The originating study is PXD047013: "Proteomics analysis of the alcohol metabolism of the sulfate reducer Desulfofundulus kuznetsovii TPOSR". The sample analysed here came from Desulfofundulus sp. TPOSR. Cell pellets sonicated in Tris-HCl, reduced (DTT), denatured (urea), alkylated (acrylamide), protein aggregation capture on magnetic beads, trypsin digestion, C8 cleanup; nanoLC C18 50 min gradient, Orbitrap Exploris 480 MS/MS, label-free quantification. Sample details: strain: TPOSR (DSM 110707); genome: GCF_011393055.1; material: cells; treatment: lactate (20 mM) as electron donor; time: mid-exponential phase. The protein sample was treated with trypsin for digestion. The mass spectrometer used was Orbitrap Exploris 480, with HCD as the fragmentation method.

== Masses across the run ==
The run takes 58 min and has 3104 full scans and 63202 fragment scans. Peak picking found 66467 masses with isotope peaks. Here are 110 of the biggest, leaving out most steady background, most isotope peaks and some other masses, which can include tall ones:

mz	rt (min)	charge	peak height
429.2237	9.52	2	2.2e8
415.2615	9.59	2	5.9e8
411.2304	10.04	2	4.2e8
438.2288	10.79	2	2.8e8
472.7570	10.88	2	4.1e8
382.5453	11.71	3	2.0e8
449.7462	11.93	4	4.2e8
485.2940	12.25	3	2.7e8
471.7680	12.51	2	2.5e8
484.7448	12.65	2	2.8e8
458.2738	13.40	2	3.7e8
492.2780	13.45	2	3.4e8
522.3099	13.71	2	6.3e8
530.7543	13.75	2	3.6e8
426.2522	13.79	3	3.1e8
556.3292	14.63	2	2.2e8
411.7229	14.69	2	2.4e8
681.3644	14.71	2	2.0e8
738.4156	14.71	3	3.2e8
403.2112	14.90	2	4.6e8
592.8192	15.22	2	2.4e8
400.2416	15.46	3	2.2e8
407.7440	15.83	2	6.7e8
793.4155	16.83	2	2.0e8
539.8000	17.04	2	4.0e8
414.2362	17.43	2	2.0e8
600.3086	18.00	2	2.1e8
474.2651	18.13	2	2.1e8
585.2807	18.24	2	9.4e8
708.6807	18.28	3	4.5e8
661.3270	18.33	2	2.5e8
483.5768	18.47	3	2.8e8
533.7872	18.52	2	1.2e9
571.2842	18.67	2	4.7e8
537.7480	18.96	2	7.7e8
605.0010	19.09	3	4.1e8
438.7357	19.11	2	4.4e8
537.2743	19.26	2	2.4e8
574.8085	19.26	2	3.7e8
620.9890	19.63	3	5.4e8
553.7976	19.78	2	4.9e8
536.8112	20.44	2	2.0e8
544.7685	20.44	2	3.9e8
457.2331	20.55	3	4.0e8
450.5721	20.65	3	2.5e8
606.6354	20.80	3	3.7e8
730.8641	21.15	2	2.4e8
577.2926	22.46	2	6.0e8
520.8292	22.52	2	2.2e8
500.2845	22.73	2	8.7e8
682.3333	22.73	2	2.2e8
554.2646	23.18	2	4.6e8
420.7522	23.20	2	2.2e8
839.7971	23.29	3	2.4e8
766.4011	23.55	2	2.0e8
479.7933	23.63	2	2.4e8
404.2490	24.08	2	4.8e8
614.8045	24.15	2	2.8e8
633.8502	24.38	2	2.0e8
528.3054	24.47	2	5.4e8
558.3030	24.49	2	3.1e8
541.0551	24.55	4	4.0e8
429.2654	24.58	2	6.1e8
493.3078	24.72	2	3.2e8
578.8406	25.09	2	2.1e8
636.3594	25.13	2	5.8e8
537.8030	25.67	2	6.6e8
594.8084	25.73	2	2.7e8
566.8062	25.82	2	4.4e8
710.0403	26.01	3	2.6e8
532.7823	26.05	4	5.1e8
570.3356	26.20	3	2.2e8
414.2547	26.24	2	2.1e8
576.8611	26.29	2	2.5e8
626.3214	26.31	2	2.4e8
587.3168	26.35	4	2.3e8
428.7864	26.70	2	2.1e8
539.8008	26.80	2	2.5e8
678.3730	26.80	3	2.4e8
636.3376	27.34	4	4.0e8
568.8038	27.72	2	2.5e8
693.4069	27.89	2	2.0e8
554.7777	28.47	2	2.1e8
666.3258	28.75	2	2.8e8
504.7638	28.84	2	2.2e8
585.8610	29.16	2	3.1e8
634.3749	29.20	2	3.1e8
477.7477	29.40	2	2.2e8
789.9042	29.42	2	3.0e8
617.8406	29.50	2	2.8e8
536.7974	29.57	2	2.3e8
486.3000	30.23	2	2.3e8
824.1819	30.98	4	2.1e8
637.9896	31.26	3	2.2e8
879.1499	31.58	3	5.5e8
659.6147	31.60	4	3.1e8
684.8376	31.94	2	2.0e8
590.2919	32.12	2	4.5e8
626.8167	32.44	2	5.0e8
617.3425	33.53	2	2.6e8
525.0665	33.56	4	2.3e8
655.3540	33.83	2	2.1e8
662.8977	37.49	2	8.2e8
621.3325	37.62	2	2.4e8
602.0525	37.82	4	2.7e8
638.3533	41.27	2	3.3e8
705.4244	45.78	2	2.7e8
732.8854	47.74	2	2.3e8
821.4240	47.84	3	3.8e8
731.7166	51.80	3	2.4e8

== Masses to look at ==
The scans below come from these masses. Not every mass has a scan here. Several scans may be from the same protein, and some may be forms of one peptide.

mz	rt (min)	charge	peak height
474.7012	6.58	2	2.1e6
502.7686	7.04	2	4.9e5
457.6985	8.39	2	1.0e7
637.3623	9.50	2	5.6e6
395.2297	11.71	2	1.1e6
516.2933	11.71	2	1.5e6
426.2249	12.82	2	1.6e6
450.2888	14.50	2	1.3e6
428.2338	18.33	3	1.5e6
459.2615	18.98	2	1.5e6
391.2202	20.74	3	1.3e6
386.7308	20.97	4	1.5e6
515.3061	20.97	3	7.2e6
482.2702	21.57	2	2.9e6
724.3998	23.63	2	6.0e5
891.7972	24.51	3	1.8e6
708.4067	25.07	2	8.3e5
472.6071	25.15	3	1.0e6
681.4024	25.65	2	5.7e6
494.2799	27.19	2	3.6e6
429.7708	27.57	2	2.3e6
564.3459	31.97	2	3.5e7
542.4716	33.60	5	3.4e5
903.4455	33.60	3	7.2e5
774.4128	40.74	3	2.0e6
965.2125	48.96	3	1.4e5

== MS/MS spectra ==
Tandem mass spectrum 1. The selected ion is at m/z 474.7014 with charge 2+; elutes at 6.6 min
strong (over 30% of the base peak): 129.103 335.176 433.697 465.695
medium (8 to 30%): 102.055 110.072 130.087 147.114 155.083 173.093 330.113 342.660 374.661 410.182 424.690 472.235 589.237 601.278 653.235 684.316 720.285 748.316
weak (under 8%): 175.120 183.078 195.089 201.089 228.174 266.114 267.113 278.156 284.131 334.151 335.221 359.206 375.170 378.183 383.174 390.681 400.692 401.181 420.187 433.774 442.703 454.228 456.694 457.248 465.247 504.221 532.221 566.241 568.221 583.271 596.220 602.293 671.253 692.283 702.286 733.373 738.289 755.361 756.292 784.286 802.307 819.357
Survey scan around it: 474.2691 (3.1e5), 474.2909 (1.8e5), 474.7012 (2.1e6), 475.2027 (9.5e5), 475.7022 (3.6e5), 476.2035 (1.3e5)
Ion assignments:
mz,ion
147.114,y1 +K
278.156,y2 +M
335.176,y3 +G
472.235,y4 +H
601.278,y5 +E
748.316,y6 +M(ox)
374.661,y6(2+)
819.357,y7 +A
410.182,y7(2+)
201.089,b2 +EA
671.253,b6
129.103,y1-H2O
130.087,y1-NH3
454.228,y4-H2O
583.271,y5-H2O
684.316,y6-CH4SO
342.660,y6-CH4SO(2+)
378.183,y7-CH4SO(2+)
401.181,y7-H2O(2+)
183.078,b2-H2O
330.113,b3-H2O
596.220,b5-H2O
653.235,b6-H2O
738.289,b7-CH4SO
784.286,b7-H2O
102.055,a1
173.093,a2
442.703,parent-CH4SO(2+)
465.695,parent-H2O(2+)
195.089,internal-HG
110.072,imm H
Ranking:
- EAM(ox)EHGMK, near certain
From: Small ribosomal subunit protein uS11 (rpsK, A0A6N7IMV1, Desulfofundulus thermobenzoicus)

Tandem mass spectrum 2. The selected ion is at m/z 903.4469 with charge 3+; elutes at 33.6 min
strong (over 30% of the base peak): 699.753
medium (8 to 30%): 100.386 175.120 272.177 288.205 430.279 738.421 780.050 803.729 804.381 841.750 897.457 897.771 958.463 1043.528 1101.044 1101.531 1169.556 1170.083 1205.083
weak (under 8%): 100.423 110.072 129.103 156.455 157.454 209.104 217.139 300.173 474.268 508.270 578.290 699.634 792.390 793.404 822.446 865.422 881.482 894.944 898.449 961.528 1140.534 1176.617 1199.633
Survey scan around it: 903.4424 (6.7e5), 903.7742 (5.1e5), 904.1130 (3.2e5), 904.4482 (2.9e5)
Ion assignments:
mz,ion
175.120,y1 +R
288.205,y2 +I
430.279,y4 +AA
578.290,y10(2+)
865.422,y15(2+)
958.463,y16(2+) +W
1043.528,y18(2+) +GL
1101.044,y19(2+) +D
1169.556,y20(2+) +H
780.050,y20(3+)
1205.083,y21(2+) +A
803.729,y21(3+)
300.173,b2 +WL
508.270,b4 +AH
793.404,b7 +DGL
272.177,a2
897.457,parent-H2O(3+)
897.771,parent-NH3(3+)
110.072,imm H
Ranking:
- WLAHDGLWFQAVEREHGMDAAIR, very likely
From: Cytosolic protein (GFC01_06780, A0A6N7IPJ2, Desulfofundulus thermobenzoicus)

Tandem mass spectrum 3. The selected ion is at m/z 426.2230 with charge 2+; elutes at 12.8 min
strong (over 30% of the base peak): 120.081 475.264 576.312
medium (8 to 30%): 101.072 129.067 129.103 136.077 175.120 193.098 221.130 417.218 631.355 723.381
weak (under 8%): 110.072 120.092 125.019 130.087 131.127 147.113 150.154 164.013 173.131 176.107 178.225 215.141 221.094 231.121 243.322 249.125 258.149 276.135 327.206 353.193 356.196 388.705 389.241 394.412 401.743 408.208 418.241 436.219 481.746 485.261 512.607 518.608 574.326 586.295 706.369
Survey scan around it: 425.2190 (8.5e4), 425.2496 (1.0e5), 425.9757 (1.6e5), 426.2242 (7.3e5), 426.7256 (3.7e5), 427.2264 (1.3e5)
Ion assignments:
mz,ion
175.120,y1 +R
418.241,y4 +ATA
475.264,y5 +G
576.312,y6 +T
723.381,y7 +F
129.067,b2 +GA
276.135,b3 +F
388.705,y8-H2O(2+)
101.072,a2
417.218,parent-H2O(2+)
221.130,internal-FT-CO
249.125,internal-FT
120.081,imm F
Ranking:
- GAFTGATAR, very likely
From: Stage 0 sporulation protein A homolog (SAMN02745219_00277, A0A1M6B257, Desulfofundulus thermosubterraneus)

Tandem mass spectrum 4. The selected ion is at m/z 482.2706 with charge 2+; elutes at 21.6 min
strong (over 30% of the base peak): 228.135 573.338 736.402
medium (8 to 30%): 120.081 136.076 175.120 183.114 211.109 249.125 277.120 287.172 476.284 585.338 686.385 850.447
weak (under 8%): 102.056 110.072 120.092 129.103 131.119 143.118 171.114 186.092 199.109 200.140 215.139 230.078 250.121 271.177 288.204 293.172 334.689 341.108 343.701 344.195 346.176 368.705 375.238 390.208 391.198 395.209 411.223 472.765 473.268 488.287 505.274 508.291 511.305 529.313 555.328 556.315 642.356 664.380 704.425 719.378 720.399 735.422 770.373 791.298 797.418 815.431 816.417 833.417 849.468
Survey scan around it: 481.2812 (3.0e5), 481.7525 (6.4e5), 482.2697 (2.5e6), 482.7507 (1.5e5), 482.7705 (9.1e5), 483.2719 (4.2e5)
Ion assignments:
mz,ion
175.120,y1 +R
288.204,y2 +I
375.238,y3 +S
476.284,y4 +T
573.338,y5 +P
287.172,y5(2+)
736.402,y6 +Y
368.705,y6(2+)
850.447,y7 +N
228.135,b2 +LN
391.198,b3 +Y
271.177,y2-NH3
555.328,y5-H2O
556.315,y5-NH3
719.378,y6-NH3
833.417,y7-NH3
211.109,b2-NH3
200.140,a2
473.268,parent-H2O(2+)
171.114,internal-PT-CO
199.109,internal-PT
136.076,imm Y
Ranking:
- LNYPTSIR, near certain
From: Methyl-viologen-reducing hydrogenase, delta subunit (SAMN02745219_00918, A0A1M6DI77, Desulfofundulus thermosubterraneus)

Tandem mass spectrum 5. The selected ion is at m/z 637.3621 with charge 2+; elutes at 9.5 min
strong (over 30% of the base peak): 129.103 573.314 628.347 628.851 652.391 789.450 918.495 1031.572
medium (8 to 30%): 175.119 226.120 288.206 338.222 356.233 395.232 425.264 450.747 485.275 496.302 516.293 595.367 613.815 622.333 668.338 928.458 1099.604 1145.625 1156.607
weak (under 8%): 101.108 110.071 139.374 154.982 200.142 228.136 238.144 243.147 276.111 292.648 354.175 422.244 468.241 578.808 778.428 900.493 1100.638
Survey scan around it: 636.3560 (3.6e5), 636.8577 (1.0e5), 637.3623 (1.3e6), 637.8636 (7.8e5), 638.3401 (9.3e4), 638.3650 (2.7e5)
Ion assignments:
mz,ion
175.119,y1 +R
288.206,y2 +I
425.264,y3 +H
496.302,y4 +A
595.367,y5 +V
652.391,y6 +G
789.450,y7 +H
395.232,y7(2+)
918.495,y8 +E
1031.572,y9 +I
516.293,y9(2+)
1145.625,y10 +N
573.314,y10(2+)
243.147,b2 +KN
356.233,b3 +I
485.275,b4 +E
622.333,b5 +H
778.428,b7 +GV
1099.604,b10 +AHI
900.493,y8-H2O
450.747,y8-H2O(2+)
226.120,b2-NH3
338.222,b3-H2O
468.241,b4-NH3
101.108,a1
628.851,parent-NH3(2+)
200.142,internal-NI-CO
228.136,internal-NI
110.071,imm H
Ranking:
- KNIEHGVAHIR, near certain
From: a variant or close relative of Small ribosomal subunit protein uS11 (rpsK, A0A6N7IMV1, Desulfofundulus thermobenzoicus)

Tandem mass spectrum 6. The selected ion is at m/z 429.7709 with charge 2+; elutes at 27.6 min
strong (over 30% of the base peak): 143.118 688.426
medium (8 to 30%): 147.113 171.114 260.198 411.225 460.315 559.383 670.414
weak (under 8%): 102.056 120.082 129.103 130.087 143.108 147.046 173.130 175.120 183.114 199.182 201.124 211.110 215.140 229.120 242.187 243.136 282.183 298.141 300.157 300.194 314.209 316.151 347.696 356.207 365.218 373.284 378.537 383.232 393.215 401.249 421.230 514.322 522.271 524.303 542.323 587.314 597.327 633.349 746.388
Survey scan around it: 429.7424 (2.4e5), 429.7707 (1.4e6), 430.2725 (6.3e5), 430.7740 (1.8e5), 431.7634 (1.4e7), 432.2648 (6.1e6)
Ion assignments:
mz,ion
147.113,y1 +K
260.198,y2 +I
373.284,y3 +L
460.315,y4 +S
559.383,y5 +V
688.426,y6 +E
171.114,b2 +GL
300.157,b3 +E
129.103,y1-H2O
130.087,y1-NH3
242.187,y2-H2O
670.414,y6-H2O
143.118,a2
173.130,internal-SL-CO
183.114,internal-SL-H2O
201.124,internal-SL
211.110,internal-EV-H2O
215.140,internal-LE-CO
229.120,internal-EV
243.136,internal-LE
282.183,internal-VSL-H2O
298.141,internal-EVS-H2O
300.194,internal-VSL
314.209,internal-SLI
316.151,internal-EVS
102.056,imm E
Ranking:
- GLEVSLIK, near certain
From: Small ribosomal subunit protein uS11 (rpsK, A0A6N7IMV1, Desulfofundulus thermobenzoicus)

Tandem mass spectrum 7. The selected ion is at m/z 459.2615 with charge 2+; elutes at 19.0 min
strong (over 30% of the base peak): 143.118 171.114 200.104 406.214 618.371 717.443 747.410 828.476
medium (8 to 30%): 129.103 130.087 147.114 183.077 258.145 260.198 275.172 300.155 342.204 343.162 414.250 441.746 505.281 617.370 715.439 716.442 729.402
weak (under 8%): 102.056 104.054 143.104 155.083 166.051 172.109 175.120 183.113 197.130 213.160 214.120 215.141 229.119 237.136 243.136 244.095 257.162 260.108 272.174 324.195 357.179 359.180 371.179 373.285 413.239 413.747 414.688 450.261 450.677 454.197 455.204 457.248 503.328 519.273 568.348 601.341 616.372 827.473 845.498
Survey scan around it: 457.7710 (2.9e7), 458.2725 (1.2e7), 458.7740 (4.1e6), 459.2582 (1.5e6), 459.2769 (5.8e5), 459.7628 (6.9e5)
Ion assignments:
mz,ion
147.114,y1 +K
275.172,y2 +Q
406.214,y3 +M
505.281,y4 +V
618.371,y5 +I
747.410,y6 +E
171.114,b2 +AV
300.155,b3 +E
413.239,b4 +I
129.103,y1-H2O
130.087,y1-NH3
257.162,y2-H2O
258.145,y2-NH3
601.341,y5-NH3
729.402,y6-H2O
828.476,y7-H2O
143.118,a2
450.261,parent-H2O(2+)
213.160,internal-IV
215.141,internal-EI-CO
229.119,internal-VE
243.136,internal-EI
260.108,internal-MQ
324.195,internal-VEI-H2O
342.204,internal-VEI
102.056,imm E
104.054,imm M
Ranking:
- AVEIVMQK, near certain
From: Aspartokinase (SAMN02745219_00325, A0A1M6B6H7, Desulfofundulus thermosubterraneus)

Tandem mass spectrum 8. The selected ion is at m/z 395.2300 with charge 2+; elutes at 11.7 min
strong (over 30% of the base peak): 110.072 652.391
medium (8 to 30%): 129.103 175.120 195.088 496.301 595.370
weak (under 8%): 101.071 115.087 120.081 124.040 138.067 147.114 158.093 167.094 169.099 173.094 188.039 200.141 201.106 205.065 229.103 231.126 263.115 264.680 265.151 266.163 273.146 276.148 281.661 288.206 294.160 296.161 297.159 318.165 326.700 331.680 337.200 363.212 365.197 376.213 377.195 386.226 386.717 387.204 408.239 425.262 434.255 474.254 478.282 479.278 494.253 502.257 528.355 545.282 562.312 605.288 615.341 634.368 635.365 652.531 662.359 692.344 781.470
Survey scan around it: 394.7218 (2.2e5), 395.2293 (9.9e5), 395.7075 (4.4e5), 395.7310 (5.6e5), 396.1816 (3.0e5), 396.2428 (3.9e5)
Compared with scan 5, the neutral mass is about 484.26 Da lighter. The peaks in common include that scan's y1, y2, y3, y4, y5 and y6. Shifted by that mass: scan 5's b7 to 294.160 (b3 here), b10 to 615.341 (b6 here).
Ion assignments:
mz,ion
175.120,y1 +R
288.206,y2 +I
425.262,y3 +H
496.301,y4 +A
595.370,y5 +V
652.391,y6 +G
326.700,y6(2+)
195.088,b2 +HG
294.160,b3 +V
365.197,b4 +A
502.257,b5 +H
615.341,b6 +I
158.093,y1-NH3
408.239,y3-NH3
479.278,y4-NH3
635.365,y6-NH3
276.148,b3-H2O
167.094,a2
266.163,a3
337.200,a4
386.226,parent-H2O(2+)
386.717,parent-NH3(2+)
110.072,imm H
Ranking:
- HGVAHIR, near certain
From: Small ribosomal subunit protein uS11 (rpsK, A0A6N7IMV1, Desulfofundulus thermobenzoicus)

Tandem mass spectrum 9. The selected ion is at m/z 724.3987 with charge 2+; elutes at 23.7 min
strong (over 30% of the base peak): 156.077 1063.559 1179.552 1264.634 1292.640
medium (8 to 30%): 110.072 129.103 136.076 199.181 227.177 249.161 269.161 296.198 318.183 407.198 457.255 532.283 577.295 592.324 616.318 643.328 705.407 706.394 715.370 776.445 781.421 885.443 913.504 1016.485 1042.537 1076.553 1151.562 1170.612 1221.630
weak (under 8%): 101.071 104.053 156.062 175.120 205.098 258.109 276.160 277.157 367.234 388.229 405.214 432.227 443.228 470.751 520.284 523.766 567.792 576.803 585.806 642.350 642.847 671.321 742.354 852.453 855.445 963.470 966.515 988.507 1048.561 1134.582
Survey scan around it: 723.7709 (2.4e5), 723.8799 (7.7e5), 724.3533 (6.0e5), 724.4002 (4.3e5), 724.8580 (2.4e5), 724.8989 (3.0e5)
Ion assignments:
mz,ion
175.120,y1 +R
781.421,y7
852.453,y8 +A
966.515,y9 +N
1063.559,y10 +P
532.283,y10(2+)
1134.582,y11 +A
567.792,y11(2+)
1221.630,y12 +S
227.177,b2 +II
523.766,y10-NH3(2+)
296.198,b3-H2O
367.234,b4-H2O
706.394,b8-H2O
199.181,a2
136.076,imm Y
Ranking:
- IISAPNAGTSVYVR, very likely
From: histidine kinase (SAMN02745219_00215, A0A1M6ANE7, Desulfofundulus thermosubterraneus)

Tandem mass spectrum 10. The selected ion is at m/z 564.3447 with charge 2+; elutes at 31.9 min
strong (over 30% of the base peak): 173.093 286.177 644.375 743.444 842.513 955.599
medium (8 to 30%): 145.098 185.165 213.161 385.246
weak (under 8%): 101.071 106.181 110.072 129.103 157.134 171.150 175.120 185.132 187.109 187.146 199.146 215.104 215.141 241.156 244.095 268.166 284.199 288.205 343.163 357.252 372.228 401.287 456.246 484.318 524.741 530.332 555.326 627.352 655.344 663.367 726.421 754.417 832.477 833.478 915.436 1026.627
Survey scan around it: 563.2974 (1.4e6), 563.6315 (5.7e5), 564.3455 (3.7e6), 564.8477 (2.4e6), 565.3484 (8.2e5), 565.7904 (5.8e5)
Ion assignments:
mz,ion
175.120,y1 +R
288.205,y2 +L
644.375,y5 +QVE
743.444,y6 +V
372.228,y6(2+)
955.599,y8 +VL
1026.627,y9 +A
173.093,b2 +TA
385.246,b4 +VL
484.318,b5 +V
627.352,y5-NH3
726.421,y6-NH3
145.098,a2
357.252,a4
185.165,internal-VL-CO
213.161,internal-VL
284.199,internal-AVL
456.246,internal-VQVE
101.071,imm Q
Ranking:
- TAVLVQVELR, likely
- TVALVQVELR, long shot
The order of two neighbouring residues is in doubt.

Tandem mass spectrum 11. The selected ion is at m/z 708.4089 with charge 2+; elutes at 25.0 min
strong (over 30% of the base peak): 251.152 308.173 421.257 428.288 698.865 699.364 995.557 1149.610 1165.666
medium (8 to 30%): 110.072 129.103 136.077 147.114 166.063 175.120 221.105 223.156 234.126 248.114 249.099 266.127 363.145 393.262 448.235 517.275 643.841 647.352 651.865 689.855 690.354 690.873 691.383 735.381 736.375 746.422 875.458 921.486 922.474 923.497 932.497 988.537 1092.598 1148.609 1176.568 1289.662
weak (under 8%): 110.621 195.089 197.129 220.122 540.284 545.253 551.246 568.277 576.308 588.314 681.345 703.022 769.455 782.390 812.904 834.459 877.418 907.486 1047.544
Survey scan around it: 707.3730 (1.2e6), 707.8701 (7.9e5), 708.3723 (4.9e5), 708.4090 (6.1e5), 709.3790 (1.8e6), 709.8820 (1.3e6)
Ion assignments:
mz,ion
147.114,y1 +K
428.288,y4 +PAL
769.455,y8
995.557,y10 +PE
1165.666,y12 +GI
651.865,y13(2+) +H
251.152,b2 +LH
308.173,b3 +G
421.257,b4 +I
647.352,b6 +PE
988.537,b10
129.103,y1-H2O
223.156,a2
393.262,a4
568.277,internal-PENGGI
110.072,imm H
Ranking:
- LHGIPENGGIPALK, near certain
From: Cytosolic protein (GFC01_06780, A0A6N7IPJ2, Desulfofundulus thermobenzoicus)

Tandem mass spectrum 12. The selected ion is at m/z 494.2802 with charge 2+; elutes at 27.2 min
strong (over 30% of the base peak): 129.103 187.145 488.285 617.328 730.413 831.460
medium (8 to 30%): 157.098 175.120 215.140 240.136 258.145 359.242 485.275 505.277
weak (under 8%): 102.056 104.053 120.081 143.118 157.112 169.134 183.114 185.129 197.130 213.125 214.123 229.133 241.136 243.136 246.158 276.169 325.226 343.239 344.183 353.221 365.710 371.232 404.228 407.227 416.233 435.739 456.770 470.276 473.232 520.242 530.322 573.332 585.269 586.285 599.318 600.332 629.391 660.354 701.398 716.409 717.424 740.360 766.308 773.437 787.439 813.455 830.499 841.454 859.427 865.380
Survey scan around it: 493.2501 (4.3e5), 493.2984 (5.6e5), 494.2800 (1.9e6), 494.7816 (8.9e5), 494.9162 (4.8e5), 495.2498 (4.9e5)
Ion assignments:
mz,ion
175.120,y1 +R
246.158,y2 +A
359.242,y3 +L
488.285,y4 +E
617.328,y5 +E
730.413,y6 +L
365.710,y6(2+)
831.460,y7 +T
416.233,y7(2+)
157.098,b2 +GV
258.145,b3 +T
371.232,b4 +L
229.133,y2-NH3
470.276,y4-H2O
599.318,y5-H2O
813.455,y7-H2O
407.227,y7-H2O(2+)
240.136,b3-H2O
353.221,b4-H2O
129.103,a2
343.239,a4
485.275,parent-H2O(2+)
185.129,internal-LA
187.145,internal-TL-CO
197.130,internal-TL-H2O
215.140,internal-TL
243.136,internal-LE
344.183,internal-TLE
102.056,imm E
Ranking:
- GVTLEELAR, near certain
From: TatD DNase family protein (SAMN02745219_02115, A0A1M6HVH7, Desulfofundulus thermosubterraneus)
Looks chimeric with: KFDEMDVLTQTR [z=3] - y2 276.169, y3 404.228, y4 505.277, b4 520.242, y6 717.424, b6 766.308, b7 865.380

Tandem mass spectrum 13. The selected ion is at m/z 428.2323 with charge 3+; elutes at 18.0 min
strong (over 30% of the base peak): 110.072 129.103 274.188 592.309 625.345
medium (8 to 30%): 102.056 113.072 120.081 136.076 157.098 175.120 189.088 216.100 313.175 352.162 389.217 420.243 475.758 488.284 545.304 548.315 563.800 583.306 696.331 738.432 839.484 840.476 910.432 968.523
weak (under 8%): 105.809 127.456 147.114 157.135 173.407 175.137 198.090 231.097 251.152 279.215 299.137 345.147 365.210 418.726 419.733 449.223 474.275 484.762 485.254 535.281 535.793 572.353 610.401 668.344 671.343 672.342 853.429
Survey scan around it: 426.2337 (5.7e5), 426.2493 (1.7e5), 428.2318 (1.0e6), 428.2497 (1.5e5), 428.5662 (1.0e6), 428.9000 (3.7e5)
Ion assignments:
mz,ion
175.120,y1 +R
274.188,y2 +V
389.217,y3 +D
488.284,y4 +V
625.345,y5 +H
313.175,y5(2+)
738.432,y6 +I
839.484,y7 +T
420.243,y7(2+)
968.523,y8 +E
484.762,y8(2+)
535.281,y9(2+) +T
563.800,y10(2+) +G
592.309,y11(2+) +G
157.098,b2 +VG
475.758,y8-H2O(2+)
583.306,y11-H2O(2+)
129.103,a2
198.090,internal-GGT-H2O
216.100,internal-GGT
231.097,internal-TE
251.152,internal-IH
352.162,internal-HVD
102.056,imm E
110.072,imm H
Ranking:
- VGGTETIHVDVR, near certain
From: Stage 0 sporulation protein A homolog (SAMN02745219_00277, A0A1M6B257, Desulfofundulus thermosubterraneus)

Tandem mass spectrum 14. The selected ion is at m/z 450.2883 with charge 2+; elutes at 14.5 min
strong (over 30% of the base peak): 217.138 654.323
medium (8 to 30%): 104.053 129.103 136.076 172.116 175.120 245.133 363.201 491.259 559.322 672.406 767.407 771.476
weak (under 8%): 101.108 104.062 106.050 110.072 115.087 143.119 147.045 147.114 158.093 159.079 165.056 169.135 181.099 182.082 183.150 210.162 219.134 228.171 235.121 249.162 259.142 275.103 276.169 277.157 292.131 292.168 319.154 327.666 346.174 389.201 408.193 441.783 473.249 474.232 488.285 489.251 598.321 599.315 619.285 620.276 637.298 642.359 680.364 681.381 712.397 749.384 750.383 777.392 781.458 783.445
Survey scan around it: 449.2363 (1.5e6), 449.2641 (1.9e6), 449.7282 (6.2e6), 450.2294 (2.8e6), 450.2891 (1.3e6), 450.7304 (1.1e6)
Ion assignments:
mz,ion
175.120,y1 +R
488.285,y4 +ELA
559.322,y5 +A
672.406,y6 +I
771.476,y7 +V
228.171,b2 +KV
158.093,y1-NH3
210.162,b2-H2O
101.108,a1
Ranking:
- KVIAELAR, very likely
From: DUF763 domain-containing protein (SAMN02745219_01646, A0A1M6G6A5, Desulfofundulus thermosubterraneus)
Looks chimeric with: MLYQSTR [z=2] - b2 245.133, y2 276.169, y3 363.201, y4 491.259, y5 654.323, y6 767.407

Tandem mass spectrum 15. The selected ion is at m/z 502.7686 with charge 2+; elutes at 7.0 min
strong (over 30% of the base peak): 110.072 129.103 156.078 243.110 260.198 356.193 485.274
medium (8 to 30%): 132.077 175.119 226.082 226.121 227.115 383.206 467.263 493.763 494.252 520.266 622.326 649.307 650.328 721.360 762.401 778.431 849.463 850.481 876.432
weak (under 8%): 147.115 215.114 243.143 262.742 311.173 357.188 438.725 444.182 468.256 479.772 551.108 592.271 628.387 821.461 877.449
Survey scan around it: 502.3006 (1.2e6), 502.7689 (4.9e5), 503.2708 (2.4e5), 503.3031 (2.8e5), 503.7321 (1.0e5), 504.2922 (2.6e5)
Relative to scan 5, the neutral mass is about 269.19 Da lighter. Recurring here: that scan's b2, b4, b5 and b7. Moved by the same mass: scan 5's y3 to 156.078 (y1 here), y4 to 227.115 (y2 here), y6 to 383.206 (y4 here), y7 to 520.266 (y5 here), y8 to 649.307 (y6 here).
Ion assignments:
mz,ion
156.078,y1 +H
227.115,y2 +A
383.206,y4 +GV
520.266,y5 +H
649.307,y6 +E
762.401,y7 +I
876.432,y8 +N
438.725,y8(2+)
243.143,b2 +KN
485.274,b4 +IE
622.326,b5 +H
778.431,b7 +GV
849.463,b8 +A
226.121,b2-NH3
467.263,b4-H2O
493.763,parent-H2O(2+)
494.252,parent-NH3(2+)
110.072,imm H
Ranking:
- KNIEHGVAH, near certain
From: a variant or close relative of Small ribosomal subunit protein uS11 (rpsK, A0A6N7IMV1, Desulfofundulus thermobenzoicus)

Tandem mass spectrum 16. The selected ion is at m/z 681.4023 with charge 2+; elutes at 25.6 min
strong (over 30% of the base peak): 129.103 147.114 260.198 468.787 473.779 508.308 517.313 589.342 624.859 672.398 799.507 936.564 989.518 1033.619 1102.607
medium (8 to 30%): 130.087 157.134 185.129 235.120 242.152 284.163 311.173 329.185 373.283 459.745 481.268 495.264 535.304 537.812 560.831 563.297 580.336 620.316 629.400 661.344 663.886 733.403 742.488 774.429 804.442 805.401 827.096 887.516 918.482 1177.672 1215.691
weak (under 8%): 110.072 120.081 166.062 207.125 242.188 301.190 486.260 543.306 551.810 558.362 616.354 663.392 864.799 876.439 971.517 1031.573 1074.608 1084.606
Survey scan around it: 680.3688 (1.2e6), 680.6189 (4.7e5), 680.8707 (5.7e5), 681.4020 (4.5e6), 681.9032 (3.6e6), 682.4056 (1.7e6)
Ion assignments:
mz,ion
147.114,y1 +K
260.198,y2 +L
373.283,y3 +L
558.362,y5 +NA
629.400,y6 +A
742.488,y7 +L
799.507,y8 +G
936.564,y9 +H
468.787,y9(2+)
1033.619,y10 +P
517.313,y10(2+)
560.831,y11(2+) +S
1177.672,y12 +G
589.342,y12(2+)
624.859,y13(2+) +A
185.129,b2 +LA
242.152,b3 +G
329.185,b4 +S
563.297,b6 +PH
620.316,b7 +G
733.403,b8 +L
804.442,b9 +A
918.482,b10 +N
459.745,b10(2+)
989.518,b11 +A
495.264,b11(2+)
1102.607,b12 +L
551.810,b12(2+)
1215.691,b13 +L
129.103,y1-H2O
130.087,y1-NH3
242.188,y2-H2O
580.336,y12-H2O(2+)
311.173,b4-H2O
971.517,b11-H2O
486.260,b11-H2O(2+)
1084.606,b12-H2O
157.134,a2
301.190,a4
535.304,a6
1074.608,a12
672.398,parent-H2O(2+)
207.125,internal-PH-CO
235.120,internal-PH
110.072,imm H
Ranking:
- LAGSPHGLANALLK, near certain
From: Protease HtpX homolog (htpX, A0A1M6MHD0, Desulfofundulus thermosubterraneus)

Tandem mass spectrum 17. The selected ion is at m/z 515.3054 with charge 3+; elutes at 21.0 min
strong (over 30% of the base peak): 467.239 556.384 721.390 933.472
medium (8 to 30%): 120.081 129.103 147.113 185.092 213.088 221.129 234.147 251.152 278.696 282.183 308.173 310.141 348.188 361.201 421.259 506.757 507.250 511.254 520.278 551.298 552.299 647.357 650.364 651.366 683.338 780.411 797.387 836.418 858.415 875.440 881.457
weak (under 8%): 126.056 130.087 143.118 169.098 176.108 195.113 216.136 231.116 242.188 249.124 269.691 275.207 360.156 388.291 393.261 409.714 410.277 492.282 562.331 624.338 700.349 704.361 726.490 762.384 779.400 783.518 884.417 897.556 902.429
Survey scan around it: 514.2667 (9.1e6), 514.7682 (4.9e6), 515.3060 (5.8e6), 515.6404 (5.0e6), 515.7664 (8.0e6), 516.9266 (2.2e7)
Compared with scan 11, the neutral mass is about 128.09 Da heavier. The peaks in common include that scan's b2, b3, b4, b6 and y1. Shifted by that mass: scan 11's y4 to 556.384 (y5 here), y8 to 897.556 (y9 here).
Ion assignments:
mz,ion
147.113,y1 +K
275.207,y2 +K
388.291,y3 +L
556.384,y5 +PA
278.696,y5(2+)
726.490,y7 +GI
783.518,y8 +G
897.556,y9 +N
562.331,y11(2+) +PE
251.152,b2 +LH
308.173,b3 +G
421.259,b4 +I
647.357,b6 +PE
409.714,b8(2+) +NG
875.440,b9 +G
129.103,y1-H2O
130.087,y1-NH3
858.415,b9-NH3
393.261,a4
282.183,internal-IPA
410.277,internal-PALK
Ranking:
- LHGIPENGGIPALKK, near certain
From: Cytosolic protein (GFC01_06780, A0A6N7IPJ2, Desulfofundulus thermobenzoicus)

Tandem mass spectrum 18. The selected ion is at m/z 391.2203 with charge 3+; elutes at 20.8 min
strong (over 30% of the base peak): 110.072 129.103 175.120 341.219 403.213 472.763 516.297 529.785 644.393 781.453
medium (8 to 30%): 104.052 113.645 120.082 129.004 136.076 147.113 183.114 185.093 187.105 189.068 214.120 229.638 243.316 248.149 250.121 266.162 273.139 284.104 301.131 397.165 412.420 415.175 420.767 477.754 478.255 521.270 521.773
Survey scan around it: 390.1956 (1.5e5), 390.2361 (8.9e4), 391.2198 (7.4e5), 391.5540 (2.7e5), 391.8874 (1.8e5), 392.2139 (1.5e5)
Ion assignments: no ion series assigned
Ranking: not identified

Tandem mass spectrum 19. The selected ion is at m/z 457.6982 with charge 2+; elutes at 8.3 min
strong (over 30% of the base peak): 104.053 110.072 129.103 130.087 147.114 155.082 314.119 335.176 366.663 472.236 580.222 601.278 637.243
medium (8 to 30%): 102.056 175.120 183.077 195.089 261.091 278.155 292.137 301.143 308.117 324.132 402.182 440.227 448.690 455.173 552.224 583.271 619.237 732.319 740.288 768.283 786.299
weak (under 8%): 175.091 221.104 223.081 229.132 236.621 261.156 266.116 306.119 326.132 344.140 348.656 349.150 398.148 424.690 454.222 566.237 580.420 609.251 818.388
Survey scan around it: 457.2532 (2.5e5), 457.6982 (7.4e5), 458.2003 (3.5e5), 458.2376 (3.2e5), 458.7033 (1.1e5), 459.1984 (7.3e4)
Against scan 1, this peptide measures about 34.01 Da lighter. Recurring here: scan 1's y1, y2, y3, y4 and y5. Shifted by that mass: that scan's b6 to 637.243.
Ion assignments:
mz,ion
147.114,y1 +K
278.155,y2 +M
335.176,y3 +G
472.236,y4 +H
236.621,y4(2+)
601.278,y5 +E
301.143,y5(2+)
732.319,y6 +M
366.663,y6(2+)
402.182,y7(2+) +A
183.077,b2 +(pyro)-EA
314.119,b3 +M
580.222,b5 +EH
637.243,b6 +G
768.283,b7 +M
129.103,y1-H2O
130.087,y1-NH3
454.222,y4-H2O
583.271,y5-H2O
292.137,y5-H2O(2+)
619.237,b6-H2O
155.082,a2
552.224,a5
609.251,a6
740.288,a7
448.690,parent-H2O(2+)
195.089,internal-HG
261.091,internal-ME
306.119,internal-EHG-H2O
324.132,internal-EHG
326.132,internal-HGM
398.148,internal-MEH
455.173,internal-MEHG
102.056,imm E
104.053,imm M
110.072,imm H
Ranking:
- (pyro)-EAMEHGMK, very likely
From: Small ribosomal subunit protein uS11 (rpsK, A0A6N7IMV1, Desulfofundulus thermobenzoicus)

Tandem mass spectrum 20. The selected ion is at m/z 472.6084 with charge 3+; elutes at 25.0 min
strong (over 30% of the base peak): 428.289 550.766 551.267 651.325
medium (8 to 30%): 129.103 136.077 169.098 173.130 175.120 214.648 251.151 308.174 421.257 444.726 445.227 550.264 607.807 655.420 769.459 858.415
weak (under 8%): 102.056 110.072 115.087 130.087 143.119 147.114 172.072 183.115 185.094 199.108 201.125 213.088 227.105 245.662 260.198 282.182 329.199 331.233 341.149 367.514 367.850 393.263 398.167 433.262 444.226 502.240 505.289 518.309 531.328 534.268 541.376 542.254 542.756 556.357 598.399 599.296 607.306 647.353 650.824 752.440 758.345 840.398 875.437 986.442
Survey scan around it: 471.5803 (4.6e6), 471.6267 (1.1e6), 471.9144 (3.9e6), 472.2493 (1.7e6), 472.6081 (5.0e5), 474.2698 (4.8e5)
Same neutral mass as scan 11, in a different charge state and at about the same time. The peaks in common include scan 11's b2, b3, b4, b6, y1, y4 and y8.
Ion assignments:
mz,ion
147.114,y1 +K
260.198,y2 +L
331.233,y3 +A
428.289,y4 +P
214.648,y4(2+)
541.376,y5 +I
598.399,y6 +G
655.420,y7 +G
769.459,y8 +N
251.151,b2 +LH
308.174,b3 +G
421.257,b4 +I
518.309,b5 +P
647.353,b6 +E
875.437,b9 +NGG
129.103,y1-H2O
130.087,y1-NH3
752.440,y8-NH3
858.415,b9-NH3
393.263,a4
282.182,internal-IPA
341.149,internal-PEN
398.167,internal-PENG
102.056,imm E
110.072,imm H
Ranking:
- LHGIPENGGIPALK, near certain
From: Cytosolic protein (GFC01_06780, A0A6N7IPJ2, Desulfofundulus thermobenzoicus)

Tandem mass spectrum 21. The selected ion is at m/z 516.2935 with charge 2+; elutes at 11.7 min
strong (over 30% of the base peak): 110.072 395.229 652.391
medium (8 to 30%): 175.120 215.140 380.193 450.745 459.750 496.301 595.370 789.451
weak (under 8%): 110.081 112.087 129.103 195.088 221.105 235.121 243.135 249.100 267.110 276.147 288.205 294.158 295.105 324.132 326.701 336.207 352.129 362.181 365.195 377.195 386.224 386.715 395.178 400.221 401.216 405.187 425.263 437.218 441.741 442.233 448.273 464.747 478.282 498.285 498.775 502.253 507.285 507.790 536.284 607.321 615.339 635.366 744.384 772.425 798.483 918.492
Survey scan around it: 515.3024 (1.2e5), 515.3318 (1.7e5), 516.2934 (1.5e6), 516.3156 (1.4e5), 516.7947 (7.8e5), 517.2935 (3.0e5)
Compared with scan 8, the neutral mass is about 242.13 Da heavier. The two peak together, so the shorter may have broken off the longer in the ion source. Recurring here: that scan's y1, y2, y3, y4, y5, y6 and y6(2+). Moved by the same mass: that scan's b2 to 437.218 (b4 here), b3 to 536.284 (b5 here), b4 to 607.321 (b6 here), b5 to 744.384 (b7 here).
Ion assignments:
mz,ion
175.120,y1 +R
288.205,y2 +I
425.263,y3 +H
496.301,y4 +A
595.370,y5 +V
652.391,y6 +G
326.701,y6(2+)
789.451,y7 +H
395.229,y7(2+)
918.492,y8 +E
459.750,y8(2+)
243.135,b2 +IE
380.193,b3 +H
437.218,b4 +G
536.284,b5 +V
607.321,b6 +A
744.384,b7 +H
635.366,y6-NH3
772.425,y7-NH3
386.715,y7-NH3(2+)
450.745,y8-H2O(2+)
362.181,b3-H2O
215.140,a2
507.285,parent-H2O(2+)
195.088,internal-HG
249.100,internal-EH-H2O
267.110,internal-EH
294.158,internal-HGV
324.132,internal-EHG
365.195,internal-HGVA
110.072,imm H
112.087,imm R-NH3
Ranking:
- IEHGVAHIR, near certain
From: a variant or close relative of Small ribosomal subunit protein uS11 (rpsK, A0A6N7IMV1, Desulfofundulus thermobenzoicus)

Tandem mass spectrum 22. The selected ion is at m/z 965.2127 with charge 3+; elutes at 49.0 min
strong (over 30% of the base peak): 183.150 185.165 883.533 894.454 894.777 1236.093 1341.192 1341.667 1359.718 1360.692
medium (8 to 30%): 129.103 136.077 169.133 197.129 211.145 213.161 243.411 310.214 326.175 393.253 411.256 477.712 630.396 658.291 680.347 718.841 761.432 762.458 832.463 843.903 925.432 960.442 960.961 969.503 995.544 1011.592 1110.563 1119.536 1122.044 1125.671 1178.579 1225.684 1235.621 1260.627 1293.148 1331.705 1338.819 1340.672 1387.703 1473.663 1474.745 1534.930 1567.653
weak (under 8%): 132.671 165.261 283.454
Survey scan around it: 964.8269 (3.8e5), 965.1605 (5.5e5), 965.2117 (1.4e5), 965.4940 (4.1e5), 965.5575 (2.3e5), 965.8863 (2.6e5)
Ion assignments:
mz,ion
883.533,y8
1011.592,y9 +Q
1338.819,y12 +LTI
1534.930,y14 +PV
969.503,b8
1260.627,b10 +YQ
1359.718,b11 +V
680.347,b11(2+)
129.103,y1-H2O
1341.667,b11-H2O
1331.705,a11
310.214,internal-PVL
136.077,imm Y
Ranking:
- NIDRELLDYQVPVLTIQPLVE(me)NAVK, long shot
From: histidine kinase (SAMN02745219_00215, A0A1M6ANE7, Desulfofundulus thermosubterraneus), if the peptide is right

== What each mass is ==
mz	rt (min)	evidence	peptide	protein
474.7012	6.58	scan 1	EAM(ox)EHGMK	rpsK
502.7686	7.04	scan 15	KNIEHGVAH	a variant or close relative of rpsK
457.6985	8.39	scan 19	(pyro)-EAMEHGMK	rpsK
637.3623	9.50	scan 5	KNIEHGVAHIR	a variant or close relative of rpsK
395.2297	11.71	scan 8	HGVAHIR	rpsK
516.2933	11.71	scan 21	IEHGVAHIR	a variant or close relative of rpsK
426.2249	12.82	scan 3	GAFTGATAR	Stage 0 sporulation protein A homolog (A0A1M6B257)
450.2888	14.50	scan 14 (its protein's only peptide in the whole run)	KVIAELAR	DUF763 domain-containing protein (A0A1M6G6A5) (rests on one peptide)
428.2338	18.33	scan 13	VGGTETIHVDVR	Stage 0 sporulation protein A homolog (A0A1M6B257)
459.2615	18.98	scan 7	AVEIVMQK	Aspartokinase (A0A1M6B6H7)
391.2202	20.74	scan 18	unassigned	-
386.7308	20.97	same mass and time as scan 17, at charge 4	LHGIPENGGIPALKK	Cytosolic protein (A0A6N7IPJ2)
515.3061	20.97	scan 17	LHGIPENGGIPALKK	Cytosolic protein (A0A6N7IPJ2)
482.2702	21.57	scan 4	LNYPTSIR	Methyl-viologen-reducing hydrogenase, delta subunit (A0A1M6DI77)
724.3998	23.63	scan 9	IISAPNAGTSVYVR	histidine kinase (A0A1M6ANE7)
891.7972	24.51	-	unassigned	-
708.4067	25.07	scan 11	LHGIPENGGIPALK	Cytosolic protein (A0A6N7IPJ2)
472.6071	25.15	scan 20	LHGIPENGGIPALK	Cytosolic protein (A0A6N7IPJ2)
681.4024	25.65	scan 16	LAGSPHGLANALLK	htpX
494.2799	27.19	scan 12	GVTLEELAR	TatD DNase family protein (A0A1M6HVH7)
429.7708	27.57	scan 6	GLEVSLIK	rpsK
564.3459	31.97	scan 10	TAVLVQVELR (uncertain)	-
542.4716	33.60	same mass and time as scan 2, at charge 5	WLAHDGLWFQAVEREHGMDAAIR	Cytosolic protein (A0A6N7IPJ2)
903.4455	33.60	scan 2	WLAHDGLWFQAVEREHGMDAAIR	Cytosolic protein (A0A6N7IPJ2)
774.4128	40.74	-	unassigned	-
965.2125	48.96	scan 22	NIDRELLDYQVPVLTIQPLVE(me)NAVK (only a guess)	histidine kinase (A0A1M6ANE7), if the peptide is right

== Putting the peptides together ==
- Scans 1, 5, 6, 8, 15, 19 and 21: 6 peptides of Small ribosomal subunit protein uS11 (rpsK, A0A6N7IMV1, Desulfofundulus thermobenzoicus) or of its close relatives.
- Scans 2, 11, 17 and 20: 3 peptides of Cytosolic protein (GFC01_06780, A0A6N7IPJ2, Desulfofundulus thermobenzoicus). These scans cover residues 24-46 and 66-80 of its 170 residues.
- Scans 3 and 13: 2 peptides of Stage 0 sporulation protein A homolog (SAMN02745219_00277, A0A1M6B257, Desulfofundulus thermosubterraneus). These scans cover residues 216-224 and 265-276 of its 450 residues.